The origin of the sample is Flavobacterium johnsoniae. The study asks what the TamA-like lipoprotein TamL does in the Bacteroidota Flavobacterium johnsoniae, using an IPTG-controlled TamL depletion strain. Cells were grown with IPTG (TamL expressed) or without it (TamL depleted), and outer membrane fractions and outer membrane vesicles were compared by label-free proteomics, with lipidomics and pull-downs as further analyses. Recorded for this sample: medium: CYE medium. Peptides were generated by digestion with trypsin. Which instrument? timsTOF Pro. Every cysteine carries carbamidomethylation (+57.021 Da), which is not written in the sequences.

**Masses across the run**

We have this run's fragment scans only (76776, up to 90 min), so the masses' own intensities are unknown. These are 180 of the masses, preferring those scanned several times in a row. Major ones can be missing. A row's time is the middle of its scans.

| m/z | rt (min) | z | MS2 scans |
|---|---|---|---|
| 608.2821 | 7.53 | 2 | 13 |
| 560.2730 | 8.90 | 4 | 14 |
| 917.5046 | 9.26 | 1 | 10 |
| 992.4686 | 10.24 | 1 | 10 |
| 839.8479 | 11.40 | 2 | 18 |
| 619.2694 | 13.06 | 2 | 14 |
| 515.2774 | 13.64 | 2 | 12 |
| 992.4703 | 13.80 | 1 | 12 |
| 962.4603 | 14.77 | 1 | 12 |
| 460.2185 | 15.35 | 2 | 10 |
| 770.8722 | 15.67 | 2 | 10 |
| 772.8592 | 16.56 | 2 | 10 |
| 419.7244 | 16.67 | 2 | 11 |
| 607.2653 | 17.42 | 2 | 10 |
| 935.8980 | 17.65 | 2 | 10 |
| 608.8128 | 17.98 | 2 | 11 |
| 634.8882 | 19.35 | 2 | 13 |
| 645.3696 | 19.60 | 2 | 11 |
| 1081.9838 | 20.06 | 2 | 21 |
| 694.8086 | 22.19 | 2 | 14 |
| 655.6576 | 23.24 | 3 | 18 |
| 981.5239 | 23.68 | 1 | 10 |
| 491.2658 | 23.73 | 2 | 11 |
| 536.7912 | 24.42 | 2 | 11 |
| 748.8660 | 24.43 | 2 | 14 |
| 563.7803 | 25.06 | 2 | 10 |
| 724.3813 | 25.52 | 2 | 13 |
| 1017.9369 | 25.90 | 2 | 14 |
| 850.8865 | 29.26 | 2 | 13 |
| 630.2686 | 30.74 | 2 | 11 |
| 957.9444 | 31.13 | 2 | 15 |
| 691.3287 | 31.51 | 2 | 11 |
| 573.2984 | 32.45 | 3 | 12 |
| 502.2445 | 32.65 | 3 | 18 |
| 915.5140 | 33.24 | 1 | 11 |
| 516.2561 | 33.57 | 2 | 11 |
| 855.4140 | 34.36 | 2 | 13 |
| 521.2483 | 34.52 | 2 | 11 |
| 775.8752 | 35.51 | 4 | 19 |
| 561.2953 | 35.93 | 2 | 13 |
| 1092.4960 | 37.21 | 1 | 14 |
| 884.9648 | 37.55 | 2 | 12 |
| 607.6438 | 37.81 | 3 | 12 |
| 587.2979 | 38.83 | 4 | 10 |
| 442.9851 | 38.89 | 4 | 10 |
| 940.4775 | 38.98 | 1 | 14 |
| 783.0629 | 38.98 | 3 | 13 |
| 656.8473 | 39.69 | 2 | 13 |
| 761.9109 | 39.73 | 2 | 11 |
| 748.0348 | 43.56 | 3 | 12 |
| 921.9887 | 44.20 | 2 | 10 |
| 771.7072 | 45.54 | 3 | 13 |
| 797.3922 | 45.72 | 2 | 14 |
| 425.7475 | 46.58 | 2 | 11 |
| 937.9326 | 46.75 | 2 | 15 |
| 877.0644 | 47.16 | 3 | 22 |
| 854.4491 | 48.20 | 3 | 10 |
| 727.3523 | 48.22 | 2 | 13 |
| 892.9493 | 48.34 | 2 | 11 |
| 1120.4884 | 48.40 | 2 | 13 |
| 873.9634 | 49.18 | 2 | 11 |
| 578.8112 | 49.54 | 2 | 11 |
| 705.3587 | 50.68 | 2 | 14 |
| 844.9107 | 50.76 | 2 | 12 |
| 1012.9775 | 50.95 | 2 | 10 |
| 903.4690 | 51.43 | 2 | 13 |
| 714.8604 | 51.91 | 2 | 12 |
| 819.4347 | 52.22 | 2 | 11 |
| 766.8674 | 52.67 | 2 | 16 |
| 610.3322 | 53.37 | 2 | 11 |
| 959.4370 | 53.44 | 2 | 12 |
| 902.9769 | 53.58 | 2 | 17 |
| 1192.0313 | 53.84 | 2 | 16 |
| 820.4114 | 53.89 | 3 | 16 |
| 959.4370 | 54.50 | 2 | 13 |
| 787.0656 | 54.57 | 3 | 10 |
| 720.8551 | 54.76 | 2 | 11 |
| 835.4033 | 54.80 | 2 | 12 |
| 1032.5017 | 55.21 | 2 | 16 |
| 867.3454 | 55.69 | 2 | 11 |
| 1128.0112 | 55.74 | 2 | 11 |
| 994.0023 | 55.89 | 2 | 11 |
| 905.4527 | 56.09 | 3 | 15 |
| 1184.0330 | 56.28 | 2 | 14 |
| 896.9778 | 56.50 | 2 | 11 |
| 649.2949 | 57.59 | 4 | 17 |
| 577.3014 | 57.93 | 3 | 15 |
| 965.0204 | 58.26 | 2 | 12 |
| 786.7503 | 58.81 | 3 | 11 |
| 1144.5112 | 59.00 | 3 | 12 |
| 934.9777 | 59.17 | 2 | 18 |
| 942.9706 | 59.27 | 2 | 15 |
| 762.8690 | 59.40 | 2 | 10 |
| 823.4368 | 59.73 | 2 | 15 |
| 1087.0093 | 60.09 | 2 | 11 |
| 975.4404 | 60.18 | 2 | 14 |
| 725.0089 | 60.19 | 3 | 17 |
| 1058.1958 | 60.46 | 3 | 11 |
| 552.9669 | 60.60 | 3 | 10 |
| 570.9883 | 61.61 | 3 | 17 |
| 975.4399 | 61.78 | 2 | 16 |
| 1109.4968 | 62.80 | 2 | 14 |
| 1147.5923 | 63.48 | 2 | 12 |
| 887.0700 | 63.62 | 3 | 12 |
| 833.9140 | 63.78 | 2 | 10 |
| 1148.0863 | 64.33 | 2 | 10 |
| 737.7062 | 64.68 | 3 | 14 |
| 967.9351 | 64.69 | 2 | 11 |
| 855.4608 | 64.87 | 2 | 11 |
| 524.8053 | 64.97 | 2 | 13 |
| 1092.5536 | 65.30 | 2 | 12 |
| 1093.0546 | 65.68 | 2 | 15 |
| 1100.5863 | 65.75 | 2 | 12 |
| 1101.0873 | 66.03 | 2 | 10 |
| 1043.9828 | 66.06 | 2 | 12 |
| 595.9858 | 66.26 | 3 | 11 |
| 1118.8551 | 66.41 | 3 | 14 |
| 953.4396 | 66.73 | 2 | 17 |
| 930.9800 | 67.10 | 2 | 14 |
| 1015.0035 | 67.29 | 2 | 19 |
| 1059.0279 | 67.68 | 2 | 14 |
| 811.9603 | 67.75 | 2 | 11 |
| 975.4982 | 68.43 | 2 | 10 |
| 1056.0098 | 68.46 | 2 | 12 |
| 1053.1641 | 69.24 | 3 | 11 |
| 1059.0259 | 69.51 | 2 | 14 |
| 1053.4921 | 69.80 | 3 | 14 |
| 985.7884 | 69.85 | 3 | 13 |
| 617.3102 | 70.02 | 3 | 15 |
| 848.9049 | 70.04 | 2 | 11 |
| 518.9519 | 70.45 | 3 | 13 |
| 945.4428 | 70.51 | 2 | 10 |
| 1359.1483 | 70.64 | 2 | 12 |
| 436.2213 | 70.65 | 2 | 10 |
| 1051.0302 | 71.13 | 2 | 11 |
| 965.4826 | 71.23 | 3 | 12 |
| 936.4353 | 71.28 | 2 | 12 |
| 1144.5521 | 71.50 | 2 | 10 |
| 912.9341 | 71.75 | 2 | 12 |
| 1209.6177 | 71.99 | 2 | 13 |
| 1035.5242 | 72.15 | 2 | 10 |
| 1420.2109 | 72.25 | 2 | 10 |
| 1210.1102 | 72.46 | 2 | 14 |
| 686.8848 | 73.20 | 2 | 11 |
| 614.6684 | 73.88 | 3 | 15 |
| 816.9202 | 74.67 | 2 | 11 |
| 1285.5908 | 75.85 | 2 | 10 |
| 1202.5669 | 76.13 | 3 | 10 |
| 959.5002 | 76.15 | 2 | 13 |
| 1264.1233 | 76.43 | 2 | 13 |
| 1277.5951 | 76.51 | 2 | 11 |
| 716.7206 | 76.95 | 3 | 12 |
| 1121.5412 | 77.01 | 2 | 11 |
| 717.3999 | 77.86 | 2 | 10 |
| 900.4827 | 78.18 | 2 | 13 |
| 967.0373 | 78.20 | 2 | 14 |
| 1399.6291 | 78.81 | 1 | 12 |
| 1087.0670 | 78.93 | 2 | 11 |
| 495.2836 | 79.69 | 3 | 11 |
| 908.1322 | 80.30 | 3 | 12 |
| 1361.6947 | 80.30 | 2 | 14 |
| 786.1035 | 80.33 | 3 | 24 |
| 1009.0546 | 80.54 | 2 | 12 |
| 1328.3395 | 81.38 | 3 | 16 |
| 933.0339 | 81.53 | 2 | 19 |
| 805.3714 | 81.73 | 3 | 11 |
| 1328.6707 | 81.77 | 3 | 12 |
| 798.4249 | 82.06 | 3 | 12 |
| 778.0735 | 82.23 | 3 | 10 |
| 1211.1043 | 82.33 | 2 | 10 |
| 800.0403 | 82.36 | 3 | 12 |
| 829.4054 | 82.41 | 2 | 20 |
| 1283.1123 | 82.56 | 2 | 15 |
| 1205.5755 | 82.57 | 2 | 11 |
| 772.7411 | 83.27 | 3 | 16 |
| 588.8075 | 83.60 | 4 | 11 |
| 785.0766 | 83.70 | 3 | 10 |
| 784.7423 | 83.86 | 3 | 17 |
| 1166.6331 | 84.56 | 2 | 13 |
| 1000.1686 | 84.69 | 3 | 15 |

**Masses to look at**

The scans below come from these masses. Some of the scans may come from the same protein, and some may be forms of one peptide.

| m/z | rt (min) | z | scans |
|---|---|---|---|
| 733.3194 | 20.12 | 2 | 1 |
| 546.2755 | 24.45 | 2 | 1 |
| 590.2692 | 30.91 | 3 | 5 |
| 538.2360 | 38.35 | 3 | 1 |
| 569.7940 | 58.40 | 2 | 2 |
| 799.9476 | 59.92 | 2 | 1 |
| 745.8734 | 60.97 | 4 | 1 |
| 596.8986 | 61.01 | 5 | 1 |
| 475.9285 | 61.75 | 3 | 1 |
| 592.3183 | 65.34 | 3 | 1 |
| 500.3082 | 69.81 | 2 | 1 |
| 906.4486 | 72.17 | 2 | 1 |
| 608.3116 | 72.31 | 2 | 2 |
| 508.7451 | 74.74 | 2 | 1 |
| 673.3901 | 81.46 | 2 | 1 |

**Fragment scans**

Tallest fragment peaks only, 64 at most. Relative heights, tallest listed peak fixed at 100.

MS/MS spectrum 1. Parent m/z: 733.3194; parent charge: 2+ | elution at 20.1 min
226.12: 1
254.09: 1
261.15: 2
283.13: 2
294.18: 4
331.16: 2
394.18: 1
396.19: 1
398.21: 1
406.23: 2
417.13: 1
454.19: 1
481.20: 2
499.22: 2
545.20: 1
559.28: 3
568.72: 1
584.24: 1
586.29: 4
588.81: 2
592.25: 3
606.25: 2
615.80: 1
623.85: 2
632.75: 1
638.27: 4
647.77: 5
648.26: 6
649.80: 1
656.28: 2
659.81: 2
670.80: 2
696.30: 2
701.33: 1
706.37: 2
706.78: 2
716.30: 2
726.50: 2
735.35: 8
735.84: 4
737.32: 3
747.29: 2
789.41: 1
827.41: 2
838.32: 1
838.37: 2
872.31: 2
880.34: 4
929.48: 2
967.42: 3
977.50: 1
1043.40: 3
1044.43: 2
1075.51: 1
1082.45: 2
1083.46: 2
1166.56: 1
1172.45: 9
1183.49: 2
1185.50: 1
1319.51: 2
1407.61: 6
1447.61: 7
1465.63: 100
Plausible peptides:
#1 GPQTDEHDYEFK (confidence 0.99)
Source protein: Translation initiation factor IF-3 (SAMN05444388_1033, A0A1M5KAY2)
Peak labels: {"p": 1465.63, "b10": 1172.45, "y10-NH3^2+ M+1": 648.26, "y10-NH3^2+": 647.77, "y4": 586.29, "y2": 294.18, "b8": 880.34, "y9^2+": 592.25, "y7": 967.42, "b9": 1043.40, "y6": 838.37, "b11": 1319.51, "b5-H2O": 481.20, "y11-NH3^2+": 696.30, "y8": 1082.45, "b5": 499.22, "y10^2+": 656.28, "y9": 1183.49, "EHDY internal": 545.20}

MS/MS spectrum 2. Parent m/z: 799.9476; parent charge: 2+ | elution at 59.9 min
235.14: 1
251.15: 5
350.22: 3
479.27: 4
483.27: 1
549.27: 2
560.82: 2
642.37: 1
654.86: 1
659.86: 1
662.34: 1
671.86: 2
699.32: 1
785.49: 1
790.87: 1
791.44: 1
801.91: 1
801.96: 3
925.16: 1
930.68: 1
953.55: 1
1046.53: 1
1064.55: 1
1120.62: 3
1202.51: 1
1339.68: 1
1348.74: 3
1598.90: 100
Plausible peptides:
#1 HIVEPALESSIYIK (confidence 0.90)
Source protein: Succinylglutamate desuccinylase/aspartoacylase (Fjoh_0725, A5FM02)
Peak labels: {"b2": 251.15, "b4": 479.27, "y10": 1120.62, "b3": 350.22, "y12": 1348.74, "y10^2+": 560.82, "b12": 1339.68, "p-NH3^2+": 791.44}

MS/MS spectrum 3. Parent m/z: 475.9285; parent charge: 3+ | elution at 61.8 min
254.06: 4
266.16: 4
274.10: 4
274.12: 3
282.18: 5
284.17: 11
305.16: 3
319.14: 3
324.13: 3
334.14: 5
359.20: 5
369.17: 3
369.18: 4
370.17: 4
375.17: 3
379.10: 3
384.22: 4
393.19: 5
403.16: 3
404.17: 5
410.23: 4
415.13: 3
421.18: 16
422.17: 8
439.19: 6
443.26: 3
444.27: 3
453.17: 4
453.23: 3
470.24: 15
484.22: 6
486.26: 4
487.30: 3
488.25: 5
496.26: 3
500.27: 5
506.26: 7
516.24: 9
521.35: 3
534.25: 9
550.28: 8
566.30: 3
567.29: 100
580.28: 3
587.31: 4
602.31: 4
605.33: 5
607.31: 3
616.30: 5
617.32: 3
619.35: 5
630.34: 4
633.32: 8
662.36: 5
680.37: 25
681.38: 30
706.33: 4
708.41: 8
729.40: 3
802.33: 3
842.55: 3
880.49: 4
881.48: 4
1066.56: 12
Plausible peptides:
#1 VIFGESILPGEHK (confidence 0.99)
Source protein: Succinylglutamate desuccinylase/aspartoacylase (Fjoh_0725, A5FM02)
Peak labels: {"y5": 567.29, "y6": 680.37, "y4": 470.24, "y10": 1066.56, "y2": 284.17, "b6": 633.32, "y6-H2O": 662.36, "FGE internal": 334.14, "y8 M+1": 881.48, "y8": 880.49, "GES internal": 274.10, "GEH internal": 324.13, "y11^2+": 607.31, "y9-H2O^2+": 496.26}

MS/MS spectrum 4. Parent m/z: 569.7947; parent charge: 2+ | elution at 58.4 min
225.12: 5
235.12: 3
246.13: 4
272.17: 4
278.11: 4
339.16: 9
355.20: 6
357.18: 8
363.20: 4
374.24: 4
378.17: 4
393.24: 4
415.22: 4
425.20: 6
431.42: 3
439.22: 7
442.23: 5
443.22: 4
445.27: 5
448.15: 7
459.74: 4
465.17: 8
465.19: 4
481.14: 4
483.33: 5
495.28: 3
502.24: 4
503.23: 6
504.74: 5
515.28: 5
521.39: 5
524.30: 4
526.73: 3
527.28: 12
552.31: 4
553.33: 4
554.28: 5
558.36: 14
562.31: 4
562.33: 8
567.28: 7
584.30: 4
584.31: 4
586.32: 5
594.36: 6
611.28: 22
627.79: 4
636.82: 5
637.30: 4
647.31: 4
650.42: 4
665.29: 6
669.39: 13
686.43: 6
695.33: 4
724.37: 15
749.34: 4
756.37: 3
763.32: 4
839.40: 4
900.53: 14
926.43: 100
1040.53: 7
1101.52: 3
Plausible peptides:
#1 VISDLWYDK (confidence 0.99)
Source protein: Glyceraldehyde-3-phosphate dehydrogenase (SAMN05444388_102659, A0A1M5JR67)
Peak labels: {"y7": 926.43, "y4": 611.28, "y5": 724.37, "y3": 425.20, "b4": 415.22, "y6": 839.40}

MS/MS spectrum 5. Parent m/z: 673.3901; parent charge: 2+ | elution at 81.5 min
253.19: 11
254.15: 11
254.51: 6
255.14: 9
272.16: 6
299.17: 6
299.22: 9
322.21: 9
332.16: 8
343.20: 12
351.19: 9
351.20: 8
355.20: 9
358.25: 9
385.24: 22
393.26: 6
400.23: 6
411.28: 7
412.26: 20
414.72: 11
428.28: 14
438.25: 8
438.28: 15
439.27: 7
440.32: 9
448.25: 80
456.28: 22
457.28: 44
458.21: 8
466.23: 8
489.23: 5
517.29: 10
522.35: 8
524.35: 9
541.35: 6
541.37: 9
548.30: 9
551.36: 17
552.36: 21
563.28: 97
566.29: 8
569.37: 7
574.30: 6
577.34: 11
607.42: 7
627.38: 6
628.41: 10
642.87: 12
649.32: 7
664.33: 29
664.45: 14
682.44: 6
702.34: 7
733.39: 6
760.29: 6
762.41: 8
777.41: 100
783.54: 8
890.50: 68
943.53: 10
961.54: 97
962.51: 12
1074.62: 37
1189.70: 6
Plausible peptides:
#1 GTILAIITDPFGK (confidence 0.99)
Source protein: Succinylglutamate desuccinylase/aspartoacylase (Fjoh_0725, A5FM02)
Peak labels: {"y7": 777.41, "y5": 563.28, "y9": 961.54, "y4": 448.25, "y8": 890.50, "y10": 1074.62, "y6": 664.33, "b4": 385.24, "b5": 456.28, "b6-H2O": 551.36, "b5-H2O": 438.28, "a5": 428.28, "b7-H2O": 664.45, "b3-H2O": 254.15, "y9-H2O": 943.53, "a6": 541.37, "y3": 351.20, "b6": 569.37, "b3": 272.16, "b7": 682.44}

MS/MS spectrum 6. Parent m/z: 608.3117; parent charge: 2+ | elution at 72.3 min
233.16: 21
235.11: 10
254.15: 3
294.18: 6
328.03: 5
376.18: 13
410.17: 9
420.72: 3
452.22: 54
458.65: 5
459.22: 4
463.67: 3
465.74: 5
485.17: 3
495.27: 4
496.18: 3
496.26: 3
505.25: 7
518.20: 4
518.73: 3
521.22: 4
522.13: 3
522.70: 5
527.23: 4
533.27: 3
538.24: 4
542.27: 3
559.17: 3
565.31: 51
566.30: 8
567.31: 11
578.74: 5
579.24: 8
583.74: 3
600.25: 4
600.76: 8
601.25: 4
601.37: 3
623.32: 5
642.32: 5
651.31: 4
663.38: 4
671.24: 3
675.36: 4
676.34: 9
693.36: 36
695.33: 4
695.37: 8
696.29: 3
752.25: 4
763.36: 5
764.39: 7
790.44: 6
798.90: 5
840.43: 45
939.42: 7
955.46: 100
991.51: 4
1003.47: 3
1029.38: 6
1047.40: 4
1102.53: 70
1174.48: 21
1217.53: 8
Plausible peptides:
#1 IFDFQLGYGR (confidence 0.99)
Source protein: RemB (remB, A5FJC9)
Peak labels: {"y8": 955.46, "y9": 1102.53, "y4": 452.22, "y5": 565.31, "y7": 840.43, "y6": 693.36, "a2": 233.16, "b3": 376.18, "y6-NH3": 676.34, "FDF internal": 410.17, "b6": 764.39, "b4-H2O": 505.25, "a5": 623.32, "b5": 651.31, "y7^2+": 420.72}

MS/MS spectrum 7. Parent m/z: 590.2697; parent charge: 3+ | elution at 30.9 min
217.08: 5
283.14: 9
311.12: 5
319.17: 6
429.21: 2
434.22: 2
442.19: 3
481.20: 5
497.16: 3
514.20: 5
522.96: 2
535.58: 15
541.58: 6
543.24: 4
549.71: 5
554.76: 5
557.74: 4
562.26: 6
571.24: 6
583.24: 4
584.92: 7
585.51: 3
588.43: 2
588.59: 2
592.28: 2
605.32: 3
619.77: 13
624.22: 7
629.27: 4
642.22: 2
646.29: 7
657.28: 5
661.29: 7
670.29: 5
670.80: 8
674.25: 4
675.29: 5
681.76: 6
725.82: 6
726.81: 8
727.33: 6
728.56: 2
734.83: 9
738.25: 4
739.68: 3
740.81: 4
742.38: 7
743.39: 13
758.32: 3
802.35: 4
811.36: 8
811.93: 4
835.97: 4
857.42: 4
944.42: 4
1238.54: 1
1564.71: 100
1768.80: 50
Plausible peptides:
#1 FGPQTDEHDYEFKR (confidence 0.99)
Source protein: Translation initiation factor IF-3 (SAMN05444388_1033, A0A1M5KAY2)
Peak labels: {"y12": 1564.71, "p": 1768.80, "y9^2+": 619.77, "y13^2+": 811.36, "y5": 742.38, "y10-H2O^2+": 661.29, "b6": 646.29, "y11-NH3^2+": 725.82, "y8^2+": 562.26, "TD internal": 217.08, "b9^2+": 514.20, "y10^2+": 670.29, "y6": 857.42, "y13-H2O^2+": 802.35, "DEHD internal": 497.16, "y6^2+": 429.21, "y9": 1238.54}

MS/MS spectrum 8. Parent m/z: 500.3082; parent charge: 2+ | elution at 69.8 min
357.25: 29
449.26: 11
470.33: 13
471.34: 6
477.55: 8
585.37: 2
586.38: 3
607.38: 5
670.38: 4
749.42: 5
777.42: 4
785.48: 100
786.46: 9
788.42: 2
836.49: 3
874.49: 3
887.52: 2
Plausible peptides:
#1 TISIDIPLK (confidence 0.99)
Source protein: RemB (remB, A5FJC9)
Peak labels: {"y7": 785.48, "y3": 357.25, "y4": 470.33, "y5": 585.37}

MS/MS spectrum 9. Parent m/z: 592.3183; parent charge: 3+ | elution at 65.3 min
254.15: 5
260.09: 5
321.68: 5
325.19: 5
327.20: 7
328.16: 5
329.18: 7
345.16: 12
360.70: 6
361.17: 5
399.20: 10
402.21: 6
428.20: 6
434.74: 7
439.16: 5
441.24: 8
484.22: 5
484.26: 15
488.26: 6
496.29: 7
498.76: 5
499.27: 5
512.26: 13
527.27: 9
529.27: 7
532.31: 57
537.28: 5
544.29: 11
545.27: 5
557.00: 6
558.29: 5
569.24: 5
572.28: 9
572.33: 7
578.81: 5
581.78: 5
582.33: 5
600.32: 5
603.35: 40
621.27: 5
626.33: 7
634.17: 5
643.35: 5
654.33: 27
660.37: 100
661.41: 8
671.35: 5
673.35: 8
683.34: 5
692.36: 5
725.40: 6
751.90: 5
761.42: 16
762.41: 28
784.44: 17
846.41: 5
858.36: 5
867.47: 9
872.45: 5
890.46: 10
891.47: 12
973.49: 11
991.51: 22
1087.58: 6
Plausible peptides:
#1 AAALNMVITETGAGSAVAK (confidence 0.99)
Source protein: Glyceraldehyde-3-phosphate dehydrogenase (SAMN05444388_102659, A0A1M5JR67)
Peak labels: {"y8": 660.37, "y6": 532.31, "y7": 603.35, "b7-NH3": 654.33, "y11": 991.51, "b8": 784.44, "y9": 761.42, "NMV internal": 345.16, "y12-NH3^2+": 544.29, "y11-H2O": 973.49, "y10": 890.46, "b6": 572.28, "b9-H2O": 867.47, "b5": 441.24, "b4": 327.20, "SAVA internal": 329.18, "y12-NH3": 1087.58, "y8-H2O^2+": 321.68, "b7": 671.35, "y8-NH3": 643.35, "y10-H2O": 872.45}

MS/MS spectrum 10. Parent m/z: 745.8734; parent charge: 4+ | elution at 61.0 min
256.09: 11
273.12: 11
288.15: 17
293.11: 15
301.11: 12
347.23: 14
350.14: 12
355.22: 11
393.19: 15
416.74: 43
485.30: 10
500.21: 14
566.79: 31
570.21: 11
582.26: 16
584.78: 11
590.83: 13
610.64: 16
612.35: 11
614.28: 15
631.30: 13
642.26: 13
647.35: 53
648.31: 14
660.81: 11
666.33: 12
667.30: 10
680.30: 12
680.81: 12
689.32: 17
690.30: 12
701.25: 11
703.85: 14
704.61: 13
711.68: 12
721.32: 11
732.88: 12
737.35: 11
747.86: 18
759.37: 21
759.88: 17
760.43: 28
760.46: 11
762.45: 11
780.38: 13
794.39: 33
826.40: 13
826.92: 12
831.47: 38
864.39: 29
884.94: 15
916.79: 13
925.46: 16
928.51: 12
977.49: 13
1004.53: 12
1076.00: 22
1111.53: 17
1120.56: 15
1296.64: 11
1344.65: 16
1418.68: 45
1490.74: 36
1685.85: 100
Plausible peptides:
#1 APHDGYVINANHSPIVYEGDAIYHISK (confidence 0.90)
Source protein: Succinylglutamate desuccinylase/aspartoacylase (Fjoh_0725, A5FM02)
Peak labels: {"b16": 1685.85, "y5": 647.35, "y7": 831.47, "y13-NH3": 1490.74, "y10^2+": 566.79, "y6": 760.43, "b3-H2O": 288.15, "y3": 347.23, "y11^2+": 648.31, "y25^4+": 703.85, "b13-NH3^2+": 680.30, "y8-H2O": 928.51, "b14^2+": 737.35}

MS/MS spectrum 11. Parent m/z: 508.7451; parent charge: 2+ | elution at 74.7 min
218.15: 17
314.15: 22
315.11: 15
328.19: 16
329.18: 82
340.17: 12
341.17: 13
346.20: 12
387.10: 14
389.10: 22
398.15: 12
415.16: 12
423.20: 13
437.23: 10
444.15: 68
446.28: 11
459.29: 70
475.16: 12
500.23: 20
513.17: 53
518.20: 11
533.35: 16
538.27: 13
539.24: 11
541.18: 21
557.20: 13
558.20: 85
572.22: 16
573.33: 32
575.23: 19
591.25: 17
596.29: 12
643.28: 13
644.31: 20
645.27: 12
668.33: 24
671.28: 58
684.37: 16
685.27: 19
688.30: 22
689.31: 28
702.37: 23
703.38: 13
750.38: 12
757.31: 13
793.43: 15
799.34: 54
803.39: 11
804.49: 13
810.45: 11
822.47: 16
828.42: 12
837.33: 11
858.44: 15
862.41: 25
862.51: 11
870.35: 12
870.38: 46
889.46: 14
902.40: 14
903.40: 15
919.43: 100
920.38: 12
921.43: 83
Plausible peptides:
#1 PGCENLQAK (confidence 0.99)
Source protein: RemB (remB, A5FJC9)
Peak labels: {"y8": 919.43, "b5": 558.20, "y3-NH3": 329.18, "y4": 459.29, "b4": 444.15, "b6": 671.28, "b7": 799.34, "b8": 870.38, "y5": 573.33, "y7": 862.41, "y6": 702.37, "b5-NH3": 541.18, "p-NH3^2+": 500.23, "y2": 218.15, "y6-H2O": 684.37, "b3": 315.11, "y8-NH3 M+1": 903.40, "y8-NH3": 902.40, "y7-NH3^2+": 423.20}

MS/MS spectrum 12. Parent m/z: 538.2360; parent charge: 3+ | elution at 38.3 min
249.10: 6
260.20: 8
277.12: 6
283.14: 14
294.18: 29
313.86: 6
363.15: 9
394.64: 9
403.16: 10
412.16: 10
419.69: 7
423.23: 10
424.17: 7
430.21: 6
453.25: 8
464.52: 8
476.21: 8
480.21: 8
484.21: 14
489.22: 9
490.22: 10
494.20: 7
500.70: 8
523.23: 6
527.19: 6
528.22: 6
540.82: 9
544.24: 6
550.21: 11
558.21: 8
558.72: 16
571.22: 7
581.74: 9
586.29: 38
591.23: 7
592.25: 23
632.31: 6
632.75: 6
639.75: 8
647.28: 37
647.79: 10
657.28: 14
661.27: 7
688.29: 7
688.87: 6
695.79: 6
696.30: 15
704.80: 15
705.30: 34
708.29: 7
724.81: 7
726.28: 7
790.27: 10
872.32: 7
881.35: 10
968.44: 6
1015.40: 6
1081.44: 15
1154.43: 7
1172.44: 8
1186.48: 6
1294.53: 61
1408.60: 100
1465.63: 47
Against scan 1, the neutral mass is about 147.06 Da heavier. The peaks in common include that scan's y2, y4 and y9^2+.
Plausible peptides:
#1 FGPQTDEHDYEFK (confidence 0.99)
Source protein: Translation initiation factor IF-3 (SAMN05444388_1033, A0A1M5KAY2)
Peak labels: {"y11": 1408.60, "y10-NH3": 1294.53, "y12": 1465.63, "y4": 586.29, "y10-H2O^2+": 647.28, "y2": 294.18, "y9^2+": 592.25, "y11^2+": 704.80, "y11-NH3^2+": 696.30, "y7^2+": 484.21, "GPQ internal": 283.14, "y3": 423.23, "b10-H2O": 1172.44, "y6^2+": 419.69, "y12-NH3^2+": 724.81, "b4": 430.21, "y11-H2O^2+": 695.79, "EF internal": 277.12}

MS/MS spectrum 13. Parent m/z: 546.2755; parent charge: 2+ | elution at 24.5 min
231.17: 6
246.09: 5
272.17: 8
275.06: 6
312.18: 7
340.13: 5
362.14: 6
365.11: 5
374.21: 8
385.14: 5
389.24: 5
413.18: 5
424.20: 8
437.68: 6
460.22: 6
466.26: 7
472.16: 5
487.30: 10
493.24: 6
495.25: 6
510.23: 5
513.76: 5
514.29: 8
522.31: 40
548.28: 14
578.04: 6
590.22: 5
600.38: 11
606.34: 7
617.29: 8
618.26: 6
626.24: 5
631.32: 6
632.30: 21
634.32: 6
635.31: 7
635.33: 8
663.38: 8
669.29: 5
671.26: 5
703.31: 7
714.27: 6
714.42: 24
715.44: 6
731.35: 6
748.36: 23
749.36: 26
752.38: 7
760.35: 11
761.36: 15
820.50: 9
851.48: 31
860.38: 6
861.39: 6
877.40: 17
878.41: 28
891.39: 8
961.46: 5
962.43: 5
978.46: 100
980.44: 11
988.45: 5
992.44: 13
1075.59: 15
Plausible peptides:
#1 ITENNMELK (confidence 0.99)
Source protein: Succinylglutamate desuccinylase/aspartoacylase (Fjoh_0725, A5FM02)
Peak labels: {"y8": 978.46, "y6": 748.36, "y7": 877.40, "y5-NH3": 617.29, "b6": 703.31, "y5": 634.32, "y7-NH3": 860.38, "y3": 389.24}

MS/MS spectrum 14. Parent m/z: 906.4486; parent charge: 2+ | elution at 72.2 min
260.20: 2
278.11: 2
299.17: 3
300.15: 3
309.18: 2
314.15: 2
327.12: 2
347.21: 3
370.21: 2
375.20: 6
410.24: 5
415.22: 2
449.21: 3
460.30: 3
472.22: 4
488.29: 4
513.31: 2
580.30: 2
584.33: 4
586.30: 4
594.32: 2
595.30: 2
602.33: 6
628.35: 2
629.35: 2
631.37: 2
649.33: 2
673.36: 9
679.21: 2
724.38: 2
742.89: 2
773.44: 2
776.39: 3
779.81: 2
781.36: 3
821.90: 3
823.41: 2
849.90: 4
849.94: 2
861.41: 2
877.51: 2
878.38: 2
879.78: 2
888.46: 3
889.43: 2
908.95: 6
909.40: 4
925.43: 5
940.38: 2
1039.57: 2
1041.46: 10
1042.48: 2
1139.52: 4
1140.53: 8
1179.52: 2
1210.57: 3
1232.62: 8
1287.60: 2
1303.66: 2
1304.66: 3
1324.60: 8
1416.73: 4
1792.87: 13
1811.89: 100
Plausible peptides:
#1 IGFGINAVDTDDVSFNK (confidence 0.90)
Source protein: Zoocin A peptidase family M23 (Fjoh_0119, A5FNQ4)
Peak labels: {"p": 1811.89, "b7": 673.36, "y12": 1324.60, "b4": 375.20, "b6": 602.33, "y8": 925.43, "b5": 488.29, "y16^2+": 849.90, "y10": 1139.52, "a4": 347.21, "y11": 1210.57, "y5": 594.32}

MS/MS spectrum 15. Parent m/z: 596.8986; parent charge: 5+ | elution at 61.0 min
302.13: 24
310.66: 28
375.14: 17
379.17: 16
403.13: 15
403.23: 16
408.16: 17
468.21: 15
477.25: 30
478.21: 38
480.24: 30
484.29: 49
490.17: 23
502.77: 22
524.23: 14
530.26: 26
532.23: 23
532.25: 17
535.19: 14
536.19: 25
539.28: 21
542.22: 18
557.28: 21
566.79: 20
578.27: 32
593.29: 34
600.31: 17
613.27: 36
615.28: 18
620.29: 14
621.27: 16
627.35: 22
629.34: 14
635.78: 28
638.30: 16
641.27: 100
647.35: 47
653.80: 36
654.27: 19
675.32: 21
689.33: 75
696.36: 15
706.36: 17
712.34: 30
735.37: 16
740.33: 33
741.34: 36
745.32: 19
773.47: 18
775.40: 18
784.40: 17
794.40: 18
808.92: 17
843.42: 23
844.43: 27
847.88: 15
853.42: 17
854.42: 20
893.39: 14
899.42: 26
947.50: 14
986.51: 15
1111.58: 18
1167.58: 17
Plausible peptides:
#1 APHDGYVINANHSPIVYEGDAIYHISK (confidence 0.90)
Source protein: Succinylglutamate desuccinylase/aspartoacylase (Fjoh_0725, A5FM02)
Peak labels: {"b6": 641.27, "y12-NH3^2+": 689.33, "y4": 484.29, "y5": 647.35, "b5": 478.21, "p-H2O^5+": 593.29, "b7": 740.33, "a7": 712.34, "b16^2+": 843.42, "y10^2+": 566.79, "y14-NH3^2+": 794.40, "b8": 853.42, "b22^2+": 1167.58, "y9-NH3": 986.51, "y5-H2O": 629.34}

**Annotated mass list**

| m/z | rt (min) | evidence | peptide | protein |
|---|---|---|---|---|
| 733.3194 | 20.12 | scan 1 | GPQTDEHDYEFK | Translation initiation factor IF-3 (A0A1M5KAY2) |
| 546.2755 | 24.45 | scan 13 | ITENNMELK | Succinylglutamate desuccinylase/aspartoacylase (A5FM02) |
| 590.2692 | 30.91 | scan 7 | FGPQTDEHDYEFKR | Translation initiation factor IF-3 (A0A1M5KAY2) |
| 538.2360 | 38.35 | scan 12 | FGPQTDEHDYEFK | Translation initiation factor IF-3 (A0A1M5KAY2) |
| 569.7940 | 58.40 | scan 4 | VISDLWYDK | Glyceraldehyde-3-phosphate dehydrogenase (A0A1M5JR67) |
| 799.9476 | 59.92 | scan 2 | HIVEPALESSIYIK | Succinylglutamate desuccinylase/aspartoacylase (A5FM02) |
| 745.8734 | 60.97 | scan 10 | APHDGYVINANHSPIVYEGDAIYHISK | Succinylglutamate desuccinylase/aspartoacylase (A5FM02) |
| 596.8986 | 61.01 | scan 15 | APHDGYVINANHSPIVYEGDAIYHISK | Succinylglutamate desuccinylase/aspartoacylase (A5FM02) |
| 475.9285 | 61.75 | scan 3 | VIFGESILPGEHK | Succinylglutamate desuccinylase/aspartoacylase (A5FM02) |
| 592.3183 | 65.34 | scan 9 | AAALNMVITETGAGSAVAK | Glyceraldehyde-3-phosphate dehydrogenase (A0A1M5JR67) |
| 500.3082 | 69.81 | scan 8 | TISIDIPLK | remB |
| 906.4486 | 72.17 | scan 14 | IGFGINAVDTDDVSFNK | Zoocin A peptidase family M23 (A5FNQ4) |
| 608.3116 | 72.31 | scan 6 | IFDFQLGYGR | remB |
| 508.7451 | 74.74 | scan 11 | PGCENLQAK | remB |
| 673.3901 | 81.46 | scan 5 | GTILAIITDPFGK | Succinylglutamate desuccinylase/aspartoacylase (A5FM02) |

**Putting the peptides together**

- Scans 1, 7 and 12: 3 peptides of Translation initiation factor IF-3 (SAMN05444388_1033, A0A1M5KAY2). These scans cover residues 31-44 of its 112 residues.
- Scans 2, 3, 5, 10, 13 and 15: 5 peptides of Succinylglutamate desuccinylase/aspartoacylase (Fjoh_0725, A5FM02). These scans cover residues 8-20, 157-165, 234-247, 273-285 and 292-318 of its 326 residues.
- Scans 4 and 9: 2 peptides of Glyceraldehyde-3-phosphate dehydrogenase (SAMN05444388_102659, A0A1M5JR67). These scans cover residues 27-35 and 340-358 of its 482 residues.
- Scans 6, 8 and 11: 3 peptides of RemB (remB, A5FJC9). These scans cover residues 35-43, 129-137 and 357-366 of its 702 residues.